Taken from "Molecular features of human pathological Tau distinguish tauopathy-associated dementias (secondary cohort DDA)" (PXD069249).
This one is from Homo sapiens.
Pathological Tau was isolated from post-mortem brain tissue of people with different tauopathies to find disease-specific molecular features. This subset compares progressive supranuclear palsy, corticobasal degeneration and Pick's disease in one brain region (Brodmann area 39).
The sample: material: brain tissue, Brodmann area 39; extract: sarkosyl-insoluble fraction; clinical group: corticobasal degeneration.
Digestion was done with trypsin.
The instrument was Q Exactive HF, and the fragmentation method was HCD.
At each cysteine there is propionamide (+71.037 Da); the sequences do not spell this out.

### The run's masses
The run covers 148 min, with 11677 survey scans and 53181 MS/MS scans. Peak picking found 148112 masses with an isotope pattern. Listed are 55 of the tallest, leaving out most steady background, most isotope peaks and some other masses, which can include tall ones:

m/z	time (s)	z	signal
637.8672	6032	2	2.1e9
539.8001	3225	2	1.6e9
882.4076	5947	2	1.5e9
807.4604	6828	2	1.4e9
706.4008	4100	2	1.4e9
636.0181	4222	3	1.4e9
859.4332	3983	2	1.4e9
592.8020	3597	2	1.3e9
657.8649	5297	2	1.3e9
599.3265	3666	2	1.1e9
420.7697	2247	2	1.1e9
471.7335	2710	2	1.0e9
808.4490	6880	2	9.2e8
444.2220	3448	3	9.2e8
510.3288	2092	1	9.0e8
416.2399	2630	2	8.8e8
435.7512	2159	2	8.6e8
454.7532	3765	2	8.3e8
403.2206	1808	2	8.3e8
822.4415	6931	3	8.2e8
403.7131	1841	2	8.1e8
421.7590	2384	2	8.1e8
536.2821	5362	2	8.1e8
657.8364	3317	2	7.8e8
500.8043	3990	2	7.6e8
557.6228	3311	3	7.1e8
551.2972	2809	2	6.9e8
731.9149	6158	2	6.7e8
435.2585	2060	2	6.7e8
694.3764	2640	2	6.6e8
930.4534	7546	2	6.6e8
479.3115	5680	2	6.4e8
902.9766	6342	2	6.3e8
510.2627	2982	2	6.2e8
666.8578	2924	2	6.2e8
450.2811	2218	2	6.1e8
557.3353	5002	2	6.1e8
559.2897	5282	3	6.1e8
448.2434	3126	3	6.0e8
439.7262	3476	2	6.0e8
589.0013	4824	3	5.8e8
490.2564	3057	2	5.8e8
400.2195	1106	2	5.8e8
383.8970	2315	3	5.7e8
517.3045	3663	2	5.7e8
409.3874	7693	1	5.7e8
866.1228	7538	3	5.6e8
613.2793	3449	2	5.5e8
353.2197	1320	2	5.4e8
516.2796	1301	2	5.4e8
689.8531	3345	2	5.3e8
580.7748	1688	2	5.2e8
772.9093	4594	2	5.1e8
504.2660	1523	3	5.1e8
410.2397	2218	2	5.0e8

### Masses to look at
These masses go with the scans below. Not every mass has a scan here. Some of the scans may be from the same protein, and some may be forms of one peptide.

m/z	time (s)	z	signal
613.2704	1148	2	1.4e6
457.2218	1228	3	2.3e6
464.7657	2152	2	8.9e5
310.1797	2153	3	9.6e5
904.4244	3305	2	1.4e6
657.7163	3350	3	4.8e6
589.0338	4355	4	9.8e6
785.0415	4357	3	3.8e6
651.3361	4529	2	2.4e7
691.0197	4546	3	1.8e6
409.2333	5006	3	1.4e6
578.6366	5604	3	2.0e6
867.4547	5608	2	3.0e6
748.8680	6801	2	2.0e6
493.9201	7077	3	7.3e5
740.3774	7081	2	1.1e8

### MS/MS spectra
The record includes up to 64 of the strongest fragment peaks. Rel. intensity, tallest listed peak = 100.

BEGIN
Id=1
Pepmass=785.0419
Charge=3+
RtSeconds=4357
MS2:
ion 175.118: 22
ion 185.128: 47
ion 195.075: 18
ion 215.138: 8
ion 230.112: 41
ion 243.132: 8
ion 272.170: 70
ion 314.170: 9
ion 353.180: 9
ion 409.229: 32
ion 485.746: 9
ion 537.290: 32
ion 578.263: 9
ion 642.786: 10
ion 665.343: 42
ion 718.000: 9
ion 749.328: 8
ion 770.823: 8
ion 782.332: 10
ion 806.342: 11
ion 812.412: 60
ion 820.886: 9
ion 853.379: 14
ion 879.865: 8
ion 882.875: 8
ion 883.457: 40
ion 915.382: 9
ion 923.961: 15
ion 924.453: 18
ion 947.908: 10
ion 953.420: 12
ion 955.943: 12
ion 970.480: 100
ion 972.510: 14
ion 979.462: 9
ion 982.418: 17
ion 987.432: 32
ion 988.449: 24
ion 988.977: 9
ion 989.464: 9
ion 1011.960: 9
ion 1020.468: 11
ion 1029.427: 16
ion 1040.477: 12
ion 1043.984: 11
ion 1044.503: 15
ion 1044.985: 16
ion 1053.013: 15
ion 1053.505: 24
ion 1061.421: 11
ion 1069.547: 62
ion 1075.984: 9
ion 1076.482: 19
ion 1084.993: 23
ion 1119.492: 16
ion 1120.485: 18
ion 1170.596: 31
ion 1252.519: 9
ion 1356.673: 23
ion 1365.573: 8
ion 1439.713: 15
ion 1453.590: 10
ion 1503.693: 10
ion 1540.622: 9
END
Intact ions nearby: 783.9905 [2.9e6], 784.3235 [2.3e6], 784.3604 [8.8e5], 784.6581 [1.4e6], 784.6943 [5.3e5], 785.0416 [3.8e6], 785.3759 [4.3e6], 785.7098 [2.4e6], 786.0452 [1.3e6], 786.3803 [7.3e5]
Matched peaks:
- 175.118: y1 +R
- 272.170: y2 +P
- 409.229: y3 +H
- 537.290: y4 +Q
- 665.343: y5 +Q
- 812.412: y6 +F
- 883.457: y7 +A
- 970.480: y8 +S
- 485.746: y8^2
- 1069.547: y9 +V
- 1170.596: y10 +T
- 1356.673: y11 +W
- 1503.693: y12 +M[+15.9949]
- 820.886: y13^2 +H
- 955.943: y16^2 +GVN
- 1020.468: y17^2 +E
- 1084.993: y18^2 +E
- 185.128: b2 +AI
- 314.170: b3 +E
- 642.786: b11^2
- 1439.713: y12-CH4SO
- 1011.960: y17-NH3^2
- 1075.984: y18-H2O^2
- 1076.482: y18-NH3^2
- 215.138: int(IE-CO)
- 243.132: int(IE)
Proposed peptide: AIEEGVNHM[+15.9949]WTVSAFQQHPR
Assignment confidence: 0.99

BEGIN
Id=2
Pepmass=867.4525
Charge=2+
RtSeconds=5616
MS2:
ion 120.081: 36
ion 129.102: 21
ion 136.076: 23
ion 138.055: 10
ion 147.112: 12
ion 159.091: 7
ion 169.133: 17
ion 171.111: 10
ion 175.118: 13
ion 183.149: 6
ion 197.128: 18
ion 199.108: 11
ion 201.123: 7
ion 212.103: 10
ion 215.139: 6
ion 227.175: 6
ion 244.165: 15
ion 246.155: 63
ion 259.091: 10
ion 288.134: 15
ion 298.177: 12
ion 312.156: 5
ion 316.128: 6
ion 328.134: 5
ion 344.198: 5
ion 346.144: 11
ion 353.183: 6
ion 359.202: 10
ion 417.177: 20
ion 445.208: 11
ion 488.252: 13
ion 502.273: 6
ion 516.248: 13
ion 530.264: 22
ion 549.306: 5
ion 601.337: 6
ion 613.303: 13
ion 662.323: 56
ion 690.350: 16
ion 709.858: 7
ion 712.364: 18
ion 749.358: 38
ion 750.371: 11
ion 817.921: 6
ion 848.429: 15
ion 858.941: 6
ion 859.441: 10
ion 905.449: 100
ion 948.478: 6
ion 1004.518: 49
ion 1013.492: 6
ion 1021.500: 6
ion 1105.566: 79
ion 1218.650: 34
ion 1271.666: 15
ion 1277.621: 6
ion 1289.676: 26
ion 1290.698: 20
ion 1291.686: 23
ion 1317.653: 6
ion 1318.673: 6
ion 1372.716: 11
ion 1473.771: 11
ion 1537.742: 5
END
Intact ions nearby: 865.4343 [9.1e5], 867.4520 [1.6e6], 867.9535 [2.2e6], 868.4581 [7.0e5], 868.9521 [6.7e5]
Matched peaks:
- 175.118: y1 +R
- 246.155: y2 +A
- 749.358: y7
- 848.429: y8 +V
- 905.449: y9 +G
- 1004.518: y10 +V
- 1105.566: y11 +T
- 1218.650: y12 +L
- 1289.676: y13 +A
- 817.921: y16^2 +PTM[+15.9949]
- 197.128: b2 +VP
- 298.177: b3 +T
- 445.208: b4 +M[+15.9949]
- 516.248: b5 +A
- 1271.666: y13-H2O
- 1372.716: y14-CH4SO
- 709.858: y14-H2O^2
- 1473.771: y15-CH4SO
- 712.364: b7-H2O
- 169.133: a2
- 488.252: a5
- 858.941: p-NH3^2
- 171.111: int(PT-CO)
- 199.108: int(PT)
- 201.123: int(TV)
- 215.139: int(LT)
- 328.134: int(PTM[+15.9949]-H2O)
- 346.144: int(PTM[+15.9949])
- 417.177: int(PTM[+15.9949]A)
- 530.264: int(PTM[+15.9949]AL)
- 859.441: p-NH3^2 iso1
Proposed peptide: VPTM[+15.9949]ALTVGVGTVMDAR
Assignment confidence: 0.99

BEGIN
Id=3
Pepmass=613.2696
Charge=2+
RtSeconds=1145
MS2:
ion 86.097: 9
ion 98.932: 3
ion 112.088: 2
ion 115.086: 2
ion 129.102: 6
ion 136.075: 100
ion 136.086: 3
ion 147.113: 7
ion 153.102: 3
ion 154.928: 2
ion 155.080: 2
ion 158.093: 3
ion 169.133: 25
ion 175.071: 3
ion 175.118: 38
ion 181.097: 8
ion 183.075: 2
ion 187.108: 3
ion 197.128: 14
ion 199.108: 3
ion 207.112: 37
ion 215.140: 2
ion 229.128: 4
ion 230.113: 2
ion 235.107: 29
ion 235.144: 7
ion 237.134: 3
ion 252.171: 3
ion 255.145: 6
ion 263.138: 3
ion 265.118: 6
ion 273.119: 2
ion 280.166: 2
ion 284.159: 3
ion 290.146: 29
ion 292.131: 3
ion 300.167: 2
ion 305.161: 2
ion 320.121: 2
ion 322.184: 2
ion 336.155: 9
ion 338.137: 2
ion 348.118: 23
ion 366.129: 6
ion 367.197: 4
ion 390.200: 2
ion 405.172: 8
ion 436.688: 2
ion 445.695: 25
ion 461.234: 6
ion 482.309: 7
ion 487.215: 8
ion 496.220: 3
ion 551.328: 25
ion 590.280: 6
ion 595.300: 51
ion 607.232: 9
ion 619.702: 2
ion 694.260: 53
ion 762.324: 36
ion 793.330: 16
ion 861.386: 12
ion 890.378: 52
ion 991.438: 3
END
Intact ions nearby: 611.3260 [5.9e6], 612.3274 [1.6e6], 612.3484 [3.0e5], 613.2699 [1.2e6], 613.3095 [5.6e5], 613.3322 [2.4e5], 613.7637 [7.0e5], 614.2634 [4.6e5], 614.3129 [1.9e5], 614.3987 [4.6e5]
Matched peaks:
- 175.118: y1 +R
- 290.146: y2 +D
- 405.172: y3 +D
- 607.232: y5 +SD
- 694.260: y6 +S
- 793.330: y7 +V
- 890.378: y8 +P
- 445.695: y8^2
- 991.438: y9 +T
- 496.220: y9^2
- 235.107: b2 +AY
- 336.155: b3 +T
- 158.093: y1-NH3
- 273.119: y2-NH3
- 436.688: y8-H2O^2
- 487.215: y9-H2O^2
- 207.112: a2
- 169.133: int(PV-CO)
- 175.071: int(SS)
- 181.097: int(TP-H2O)
- 187.108: int(VS)
- 197.128: int(PV)
- 199.108: int(TP)
- 265.118: int(YT)
- 284.159: int(PVS)
- 112.088: immonium R-NH3
- 136.075: immonium Y
Proposed peptide: AYTPVSSDDDR
Assignment confidence: 0.99

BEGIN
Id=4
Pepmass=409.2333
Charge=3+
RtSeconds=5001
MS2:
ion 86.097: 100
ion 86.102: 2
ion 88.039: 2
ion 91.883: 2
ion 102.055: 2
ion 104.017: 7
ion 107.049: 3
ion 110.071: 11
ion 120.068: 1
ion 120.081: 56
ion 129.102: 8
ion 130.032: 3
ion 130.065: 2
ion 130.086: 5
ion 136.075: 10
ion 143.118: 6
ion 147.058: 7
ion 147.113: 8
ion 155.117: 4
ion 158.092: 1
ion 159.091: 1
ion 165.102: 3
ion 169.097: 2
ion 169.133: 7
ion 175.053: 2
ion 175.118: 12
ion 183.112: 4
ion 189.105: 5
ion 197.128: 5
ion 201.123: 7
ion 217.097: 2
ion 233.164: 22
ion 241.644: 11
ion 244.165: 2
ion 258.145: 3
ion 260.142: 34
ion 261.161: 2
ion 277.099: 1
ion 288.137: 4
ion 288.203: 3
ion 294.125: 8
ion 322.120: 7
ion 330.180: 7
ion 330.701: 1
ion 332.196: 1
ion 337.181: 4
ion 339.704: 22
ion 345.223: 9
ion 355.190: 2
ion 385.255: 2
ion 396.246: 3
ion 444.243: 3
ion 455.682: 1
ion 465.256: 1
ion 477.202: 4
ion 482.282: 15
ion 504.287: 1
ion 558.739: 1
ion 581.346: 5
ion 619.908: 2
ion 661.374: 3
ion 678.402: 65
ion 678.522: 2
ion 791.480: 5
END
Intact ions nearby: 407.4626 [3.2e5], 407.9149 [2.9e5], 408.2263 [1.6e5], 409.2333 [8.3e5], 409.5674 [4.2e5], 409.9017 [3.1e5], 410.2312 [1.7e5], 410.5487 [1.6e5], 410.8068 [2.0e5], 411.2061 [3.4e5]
Matched peaks:
- 175.118: y1 +R
- 288.203: y2 +I
- 345.223: y3 +G
- 482.282: y4 +H
- 241.644: y4^2
- 581.346: y5 +V
- 678.402: y6 +P
- 339.704: y6^2
- 791.480: y7 +I
- 396.246: y7^2
- 261.161: b2 +LF
- 158.092: y1-NH3
- 465.256: y4-NH3
- 661.374: y6-NH3
- 233.164: a2
- 169.133: int(PV-CO)
- 197.128: int(PV)
- 260.142: int(CI-CO)
- 288.137: int(CI)
- 294.125: int(FC-CO)
- 322.120: int(FC)
- 504.287: int(PVHGI)
- 86.097: immonium L/I
- 110.071: immonium H
- 120.081: immonium F
Proposed peptide: LFCIPVHGIR
Assignment confidence: 0.99

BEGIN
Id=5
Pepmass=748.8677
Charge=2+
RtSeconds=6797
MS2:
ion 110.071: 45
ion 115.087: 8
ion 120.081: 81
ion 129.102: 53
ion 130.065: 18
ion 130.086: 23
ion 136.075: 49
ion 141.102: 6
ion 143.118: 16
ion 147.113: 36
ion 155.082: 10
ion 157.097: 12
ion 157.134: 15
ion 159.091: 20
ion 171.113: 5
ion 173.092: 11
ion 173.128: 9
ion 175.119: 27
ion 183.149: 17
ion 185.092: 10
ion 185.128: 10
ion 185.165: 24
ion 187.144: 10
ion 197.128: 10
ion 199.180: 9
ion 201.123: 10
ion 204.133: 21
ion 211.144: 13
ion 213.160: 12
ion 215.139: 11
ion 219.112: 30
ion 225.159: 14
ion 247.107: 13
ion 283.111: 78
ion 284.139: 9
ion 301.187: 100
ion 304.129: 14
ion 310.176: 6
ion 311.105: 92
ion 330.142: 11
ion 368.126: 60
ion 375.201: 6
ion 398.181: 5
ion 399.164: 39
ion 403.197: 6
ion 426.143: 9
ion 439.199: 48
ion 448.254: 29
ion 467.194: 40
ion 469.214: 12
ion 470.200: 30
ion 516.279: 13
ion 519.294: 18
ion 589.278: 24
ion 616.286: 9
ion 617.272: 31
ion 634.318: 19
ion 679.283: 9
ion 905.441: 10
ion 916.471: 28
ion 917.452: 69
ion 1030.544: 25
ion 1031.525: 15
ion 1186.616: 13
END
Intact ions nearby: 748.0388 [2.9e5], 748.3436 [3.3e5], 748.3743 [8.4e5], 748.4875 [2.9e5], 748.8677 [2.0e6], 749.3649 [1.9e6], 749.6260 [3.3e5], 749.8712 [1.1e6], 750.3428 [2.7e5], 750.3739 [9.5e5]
Matched peaks:
- 147.113: y1 +K
- 204.133: y2 +G
- 301.187: y3 +P
- 448.254: y4 +F
- 519.294: y5 +A
- 634.318: y6 +N[+0.9840]
- 917.452: y8 +PW
- 1186.616: y11 +GVL
- 311.105: b2 +M[+15.9949]Y
- 368.126: b3 +G
- 467.194: b4 +V
- 129.102: y1-H2O
- 130.086: y1-NH3
- 247.107: b2-CH4SO
- 304.129: b3-CH4SO
- 403.197: b4-CH4SO
- 516.279: b5-CH4SO
- 283.111: a2
- 439.199: a4
- 155.082: int(PG)
- 157.097: int(GV)
- 183.149: int(LP-CO)
- 185.165: int(VL-CO)
- 211.144: int(LP)
- 213.160: int(VL)
- 219.112: int(AF)
- 284.139: int(PW)
- 399.164: int(PWN[+0.9840])
- 470.200: int(PWN[+0.9840]A)
- 617.272: int(PWN[+0.9840]AF)
- 120.081: immonium F
- 136.075: immonium Y
- 159.091: immonium W
Proposed peptide: M[+15.9949]YGVLPWN[+0.9840]AFPGK
Assignment confidence: 0.99

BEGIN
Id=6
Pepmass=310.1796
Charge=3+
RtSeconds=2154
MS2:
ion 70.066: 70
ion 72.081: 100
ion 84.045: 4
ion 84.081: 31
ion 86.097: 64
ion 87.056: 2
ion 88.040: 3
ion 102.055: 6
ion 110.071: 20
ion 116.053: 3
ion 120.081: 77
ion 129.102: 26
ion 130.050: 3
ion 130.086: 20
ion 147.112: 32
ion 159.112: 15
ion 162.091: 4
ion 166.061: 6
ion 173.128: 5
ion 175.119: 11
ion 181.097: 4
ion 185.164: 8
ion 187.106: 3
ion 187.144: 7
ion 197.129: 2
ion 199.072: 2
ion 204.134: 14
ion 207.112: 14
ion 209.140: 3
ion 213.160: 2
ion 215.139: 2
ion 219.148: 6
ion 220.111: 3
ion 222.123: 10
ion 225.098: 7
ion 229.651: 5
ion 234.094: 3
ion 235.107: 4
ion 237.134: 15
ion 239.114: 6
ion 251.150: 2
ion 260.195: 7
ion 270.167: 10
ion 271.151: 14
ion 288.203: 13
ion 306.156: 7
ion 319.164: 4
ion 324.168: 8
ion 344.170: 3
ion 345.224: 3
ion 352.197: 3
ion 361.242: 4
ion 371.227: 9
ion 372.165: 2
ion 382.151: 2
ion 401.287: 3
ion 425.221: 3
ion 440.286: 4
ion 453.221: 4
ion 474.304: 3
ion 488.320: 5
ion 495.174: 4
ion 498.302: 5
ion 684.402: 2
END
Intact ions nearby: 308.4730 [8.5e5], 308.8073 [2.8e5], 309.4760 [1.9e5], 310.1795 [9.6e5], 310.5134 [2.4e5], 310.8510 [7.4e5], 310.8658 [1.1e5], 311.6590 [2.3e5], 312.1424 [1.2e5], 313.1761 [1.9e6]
Matched peaks:
- 147.112: y1 +K
- 260.195: y2 +L
- 361.242: y3 +T
- 229.651: y4^2 +P
- 237.134: b2 +VH
- 324.168: b3 +S
- 129.102: y1-H2O
- 130.086: y1-NH3
- 440.286: y4-H2O
- 306.156: b3-H2O
- 453.221: b4-H2O
- 209.140: a2
- 187.144: int(TL-CO)
- 197.129: int(TL-H2O)
- 207.112: int(SF-CO)
- 215.139: int(TL)
- 225.098: int(HS)
- 235.107: int(SF)
- 372.165: int(HSF)
- 70.066: immonium P
- 72.081: immonium V
- 84.081: immonium K-NH3
- 86.097: immonium L/I
- 110.071: immonium H
- 120.081: immonium F
Proposed peptide: VHSFPTLK
Assignment confidence: 0.99

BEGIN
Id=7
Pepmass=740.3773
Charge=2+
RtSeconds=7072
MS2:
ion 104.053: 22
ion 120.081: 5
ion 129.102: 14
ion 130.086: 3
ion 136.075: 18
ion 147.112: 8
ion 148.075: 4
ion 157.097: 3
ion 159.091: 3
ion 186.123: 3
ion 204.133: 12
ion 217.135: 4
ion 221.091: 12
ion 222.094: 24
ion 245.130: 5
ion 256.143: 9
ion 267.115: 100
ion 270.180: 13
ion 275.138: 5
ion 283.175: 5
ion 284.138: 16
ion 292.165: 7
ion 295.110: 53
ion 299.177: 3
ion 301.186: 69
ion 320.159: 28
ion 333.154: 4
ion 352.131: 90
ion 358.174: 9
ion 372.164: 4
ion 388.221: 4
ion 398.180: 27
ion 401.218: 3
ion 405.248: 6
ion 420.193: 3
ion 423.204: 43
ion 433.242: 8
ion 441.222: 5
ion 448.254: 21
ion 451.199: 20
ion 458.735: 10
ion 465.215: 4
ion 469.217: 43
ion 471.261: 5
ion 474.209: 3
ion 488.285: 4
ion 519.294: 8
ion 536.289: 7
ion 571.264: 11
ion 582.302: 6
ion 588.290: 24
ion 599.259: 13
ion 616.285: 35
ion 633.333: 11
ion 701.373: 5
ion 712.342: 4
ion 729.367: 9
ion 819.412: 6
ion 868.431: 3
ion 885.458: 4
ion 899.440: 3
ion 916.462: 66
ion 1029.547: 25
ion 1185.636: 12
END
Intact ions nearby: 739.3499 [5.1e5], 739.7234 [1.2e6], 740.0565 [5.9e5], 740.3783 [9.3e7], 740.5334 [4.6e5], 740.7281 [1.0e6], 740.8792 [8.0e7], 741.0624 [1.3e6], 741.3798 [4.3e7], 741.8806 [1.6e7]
Against scan 5, this peptide measures about 16.98 Da lighter. The peaks in common include scan 5's y1, y2, y3, y4 and y5.
Matched peaks:
- 147.112: y1 +K
- 204.133: y2 +G
- 301.186: y3 +P
- 448.254: y4 +F
- 519.294: y5 +A
- 633.333: y6 +N
- 819.412: y7 +W
- 916.462: y8 +P
- 458.735: y8^2
- 1029.547: y9 +L
- 1185.636: y11 +GV
- 295.110: b2 +MY
- 352.131: b3 +G
- 451.199: b4 +V
- 129.102: y1-H2O
- 130.086: y1-NH3
- 186.123: y2-H2O
- 283.175: y3-H2O
- 899.440: y8-NH3
- 267.115: a2
- 423.204: a4
- 157.097: int(GV)
- 217.135: int(FP-CO)
- 221.091: int(YG)
- 245.130: int(FP)
- 256.143: int(PW-CO)
- 270.180: int(GVL)
- 284.138: int(PW)
- 320.159: int(YGV)
- 333.154: int(NAF)
- 372.164: int(WNA)
- 398.180: int(PWN)
- 433.242: int(YGVL)
- 469.217: int(PWNA)
- 616.285: int(PWNAF)
- 104.053: immonium M
- 120.081: immonium F
- 136.075: immonium Y
- 159.091: immonium W
Proposed peptide: MYGVLPWNAFPGK
Assignment confidence: 0.99

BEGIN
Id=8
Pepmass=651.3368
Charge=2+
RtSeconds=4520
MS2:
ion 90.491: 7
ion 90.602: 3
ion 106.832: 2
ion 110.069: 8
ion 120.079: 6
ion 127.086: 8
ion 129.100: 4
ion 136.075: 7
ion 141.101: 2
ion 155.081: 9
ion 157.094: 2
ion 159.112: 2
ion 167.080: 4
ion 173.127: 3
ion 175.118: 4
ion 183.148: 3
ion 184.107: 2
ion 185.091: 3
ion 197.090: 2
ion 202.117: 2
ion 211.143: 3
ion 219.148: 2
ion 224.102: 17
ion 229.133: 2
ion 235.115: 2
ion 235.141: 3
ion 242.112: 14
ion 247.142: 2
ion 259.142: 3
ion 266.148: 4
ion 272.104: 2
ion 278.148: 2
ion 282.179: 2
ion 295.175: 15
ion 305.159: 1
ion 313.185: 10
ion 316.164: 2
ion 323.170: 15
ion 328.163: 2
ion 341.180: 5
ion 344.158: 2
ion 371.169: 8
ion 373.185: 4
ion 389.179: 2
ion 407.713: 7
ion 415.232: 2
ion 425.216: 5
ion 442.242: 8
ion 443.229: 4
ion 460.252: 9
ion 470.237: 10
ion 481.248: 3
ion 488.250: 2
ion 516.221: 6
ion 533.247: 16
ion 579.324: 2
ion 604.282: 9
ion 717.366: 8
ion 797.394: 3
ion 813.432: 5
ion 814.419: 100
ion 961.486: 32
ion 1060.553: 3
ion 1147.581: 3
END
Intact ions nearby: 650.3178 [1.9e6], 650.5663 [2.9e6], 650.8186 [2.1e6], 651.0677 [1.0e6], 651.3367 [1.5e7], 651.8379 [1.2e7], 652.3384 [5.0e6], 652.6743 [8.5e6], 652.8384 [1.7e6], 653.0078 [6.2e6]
Matched peaks:
- 175.118: y1 +R
- 533.247: y4 +PCS
- 604.282: y5 +A
- 717.366: y6 +L
- 814.419: y7 +P
- 407.713: y7^2
- 961.486: y8 +F
- 481.248: y8^2
- 1060.553: y9 +V
- 1147.581: y10 +S
- 155.081: b2 +GP
- 242.112: b3 +S
- 341.180: b4 +V
- 488.250: b5 +F
- 516.221: y4-NH3
- 797.394: y7-NH3
- 224.102: b3-H2O
- 323.170: b4-H2O
- 470.237: b5-H2O
- 127.086: a2
- 313.185: a4
- 460.252: a5
- 157.094: int(PS-CO)
- 167.080: int(PS-H2O)
- 183.148: int(PL-CO)
- 185.091: int(PS)
- 211.143: int(PL)
- 219.148: int(VF-CO)
- 247.142: int(VF)
- 272.104: int(PC)
- 282.179: int(PLA)
- 120.079: immonium F
Proposed peptide: GPSVFPLAPCSR
Assignment confidence: 0.99

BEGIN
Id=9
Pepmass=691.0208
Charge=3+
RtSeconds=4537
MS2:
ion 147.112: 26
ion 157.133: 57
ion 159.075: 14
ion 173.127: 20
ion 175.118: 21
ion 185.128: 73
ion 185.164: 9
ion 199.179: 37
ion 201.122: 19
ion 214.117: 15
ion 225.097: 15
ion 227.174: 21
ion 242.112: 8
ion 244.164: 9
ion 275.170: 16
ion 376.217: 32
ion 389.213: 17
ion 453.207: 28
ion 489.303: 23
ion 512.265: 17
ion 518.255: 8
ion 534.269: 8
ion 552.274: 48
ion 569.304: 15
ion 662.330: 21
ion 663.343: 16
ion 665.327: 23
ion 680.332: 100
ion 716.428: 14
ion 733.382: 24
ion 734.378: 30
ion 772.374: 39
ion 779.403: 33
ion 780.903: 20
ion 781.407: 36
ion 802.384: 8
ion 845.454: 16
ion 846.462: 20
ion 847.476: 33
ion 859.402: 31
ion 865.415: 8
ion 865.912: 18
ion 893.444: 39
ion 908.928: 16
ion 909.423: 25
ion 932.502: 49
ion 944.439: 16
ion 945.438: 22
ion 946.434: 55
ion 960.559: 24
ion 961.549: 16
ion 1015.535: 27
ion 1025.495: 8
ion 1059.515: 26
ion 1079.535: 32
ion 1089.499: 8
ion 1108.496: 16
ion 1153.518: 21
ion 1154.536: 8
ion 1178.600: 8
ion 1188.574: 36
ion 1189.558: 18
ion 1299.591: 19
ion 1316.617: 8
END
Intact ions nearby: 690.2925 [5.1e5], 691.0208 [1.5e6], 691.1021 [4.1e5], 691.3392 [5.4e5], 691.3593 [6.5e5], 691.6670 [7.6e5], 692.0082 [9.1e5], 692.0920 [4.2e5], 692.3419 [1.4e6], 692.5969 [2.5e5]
Matched peaks:
- 147.112: y1 +K
- 275.170: y3 +GA
- 376.217: y4 +T
- 489.303: y5 +L
- 716.428: y7 +NI
- 932.502: y9 +SE
- 1079.535: y10 +M[+15.9949]
- 1178.600: y11 +V
- 225.097: b2 +HS
- 453.207: b4 +VE
- 552.274: b5 +V
- 680.332: b6 +Q
- 779.403: b7 +V
- 893.444: b8 +N
- 201.122: y2-NH3
- 1015.535: y10-CH4SO
- 534.269: b5-H2O
Proposed peptide: HSVEVQVNVM[+15.9949]SENILTGAK
Assignment confidence: 0.99

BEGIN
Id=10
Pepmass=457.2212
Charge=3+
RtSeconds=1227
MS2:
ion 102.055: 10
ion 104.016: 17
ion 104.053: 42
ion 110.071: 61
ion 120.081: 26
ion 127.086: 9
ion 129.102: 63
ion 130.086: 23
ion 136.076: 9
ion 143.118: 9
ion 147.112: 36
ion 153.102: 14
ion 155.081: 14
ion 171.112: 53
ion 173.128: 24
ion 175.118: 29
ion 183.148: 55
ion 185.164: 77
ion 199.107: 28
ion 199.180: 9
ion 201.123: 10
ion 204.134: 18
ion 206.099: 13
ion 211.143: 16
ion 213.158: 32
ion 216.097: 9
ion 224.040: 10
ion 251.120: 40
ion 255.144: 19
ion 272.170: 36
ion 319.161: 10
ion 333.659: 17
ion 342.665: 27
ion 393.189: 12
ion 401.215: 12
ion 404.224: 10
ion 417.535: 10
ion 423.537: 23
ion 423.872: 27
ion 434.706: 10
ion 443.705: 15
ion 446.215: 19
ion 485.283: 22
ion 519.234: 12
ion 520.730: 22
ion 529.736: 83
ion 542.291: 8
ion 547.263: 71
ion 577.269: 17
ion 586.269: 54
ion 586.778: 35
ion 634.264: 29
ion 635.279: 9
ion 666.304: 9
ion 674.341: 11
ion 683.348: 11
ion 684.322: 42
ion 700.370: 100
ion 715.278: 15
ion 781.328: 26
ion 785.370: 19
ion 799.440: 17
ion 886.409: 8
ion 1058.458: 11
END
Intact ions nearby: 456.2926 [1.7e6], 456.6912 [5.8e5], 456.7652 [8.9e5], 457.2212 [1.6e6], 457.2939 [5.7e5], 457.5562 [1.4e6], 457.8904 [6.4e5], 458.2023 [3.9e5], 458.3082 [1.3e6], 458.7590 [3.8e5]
Matched peaks:
- 175.118: y1 +R
- 272.170: y2 +P
- 446.215: y3 +C
- 547.263: y4 +T
- 684.322: y5 +H
- 342.665: y5^2
- 785.370: y6 +T
- 393.189: y6^2
- 886.409: y7 +T
- 1058.458: y9 +GD
- 529.736: y9^2
- 423.537: y11^3 +PL
- 199.107: b2 +TP
- 255.144: y2-NH3
- 666.304: y5-H2O
- 333.659: y5-H2O^2
- 434.706: y7-H2O^2
- 520.730: y9-H2O^2
- 577.269: y10-H2O^2
- 171.112: a2
- 110.071: immonium H
- 423.872: y11^3 iso1
Proposed peptide: TPLGDTTHTCPR
Assignment confidence: 0.99

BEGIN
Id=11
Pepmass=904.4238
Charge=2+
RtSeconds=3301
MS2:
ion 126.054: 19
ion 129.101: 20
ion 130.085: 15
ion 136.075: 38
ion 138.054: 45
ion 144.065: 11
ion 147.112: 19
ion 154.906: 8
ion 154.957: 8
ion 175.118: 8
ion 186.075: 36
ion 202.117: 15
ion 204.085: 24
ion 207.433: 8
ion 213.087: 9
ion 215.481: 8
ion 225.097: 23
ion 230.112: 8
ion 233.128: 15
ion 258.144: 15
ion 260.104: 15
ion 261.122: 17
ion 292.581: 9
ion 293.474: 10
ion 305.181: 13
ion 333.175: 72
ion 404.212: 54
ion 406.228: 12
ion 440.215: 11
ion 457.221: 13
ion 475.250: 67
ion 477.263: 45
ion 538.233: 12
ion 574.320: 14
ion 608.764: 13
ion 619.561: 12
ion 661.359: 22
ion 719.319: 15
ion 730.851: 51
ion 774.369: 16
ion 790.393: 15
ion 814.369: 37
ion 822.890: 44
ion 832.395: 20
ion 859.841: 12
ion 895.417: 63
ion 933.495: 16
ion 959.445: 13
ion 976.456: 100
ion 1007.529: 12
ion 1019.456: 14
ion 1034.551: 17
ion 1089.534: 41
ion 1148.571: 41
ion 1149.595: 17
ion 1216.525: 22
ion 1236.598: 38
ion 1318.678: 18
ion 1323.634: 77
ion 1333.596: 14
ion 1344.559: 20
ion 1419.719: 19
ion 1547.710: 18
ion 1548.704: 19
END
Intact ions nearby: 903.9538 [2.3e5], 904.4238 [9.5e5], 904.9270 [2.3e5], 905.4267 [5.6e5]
Matched peaks:
- 147.112: y1 +K
- 333.175: y3 +GE
- 404.212: y4 +A
- 475.250: y5 +A
- 574.320: y6 +V
- 661.359: y7 +S
- 790.393: y8 +E
- 976.456: y10 +GE
- 1089.534: y11 +I
- 1236.598: y12 +F
- 1323.634: y13 +S
- 730.851: y14^2 +H
- 1547.710: y15 +S
- 774.369: y15^2
- 822.890: y16^2 +P
- 261.122: b2 +YP
- 719.319: b6
- 832.395: b7 +I
- 1333.596: b12
- 129.101: y1-H2O
- 130.085: y1-NH3
- 258.144: y2-H2O
- 814.369: y16-NH3^2
- 1216.525: b11-H2O
- 608.764: b11-H2O^2
- 233.128: a2
- 895.417: p-H2O^2
- 225.097: int(SH)
- 136.075: immonium Y
- 1548.704: y15 iso1
Proposed peptide: YPSHSFIGEESVAAGEK
Assignment confidence: 0.99
Further peaks fit a co-eluting peptide: GAMQTGLNTTQNIATGTK, 2+, precursor 903.95. Ions: b3 260.104, y3 305.181, y4 406.228, y5 477.263, y9 933.495

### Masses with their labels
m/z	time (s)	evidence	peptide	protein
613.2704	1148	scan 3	AYTPVSSDDDR	CYB5R2
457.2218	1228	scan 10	TPLGDTTHTCPR	IGHG3
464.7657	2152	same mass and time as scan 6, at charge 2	VHSFPTLK	P4HB
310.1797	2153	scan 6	VHSFPTLK	P4HB
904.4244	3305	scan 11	YPSHSFIGEESVAAGEK	IMPA1
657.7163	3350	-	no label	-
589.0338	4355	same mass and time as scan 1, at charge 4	AIEEGVNHM[+15.9949]WTVSAFQQHPR	GNPDA1 (or a close relative)
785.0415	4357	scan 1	AIEEGVNHM[+15.9949]WTVSAFQQHPR	GNPDA1 (or a close relative)
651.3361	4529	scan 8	GPSVFPLAPCSR	IGHG3 (or a close relative)
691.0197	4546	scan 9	HSVEVQVNVM[+15.9949]SENILTGAK	ACOT7
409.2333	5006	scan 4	LFCIPVHGIR	IMPA1
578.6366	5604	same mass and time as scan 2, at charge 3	VPTM[+15.9949]ALTVGVGTVMDAR	GNPDA1 (or a close relative)
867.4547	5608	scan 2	VPTM[+15.9949]ALTVGVGTVMDAR	GNPDA1 (or a close relative)
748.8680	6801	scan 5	M[+15.9949]YGVLPWN[+0.9840]AFPGK	PLP1
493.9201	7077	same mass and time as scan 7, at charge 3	MYGVLPWNAFPGK	PLP1
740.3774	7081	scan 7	MYGVLPWNAFPGK	PLP1

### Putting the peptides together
- Scans 1 and 2: 2 peptides of Glucosamine-6-phosphate deaminase 1 (GNPDA1, P46926). These scans cover residues 181-197 and 215-234 of its 289 residues. Each could also come from a close relative.
- Scans 4 and 11: 2 peptides of Inositol monophosphatase 1 (IMPA1, P29218). These scans cover residues 62-78 and 182-191 of its 277 residues.
- Scans 8 and 10: 2 peptides of Immunoglobulin heavy constant gamma 3 (IGHG3, P01860). These scans cover residues 5-16 and 102-113 of its 446 residues. 1 of the peptides could also come from a close relative.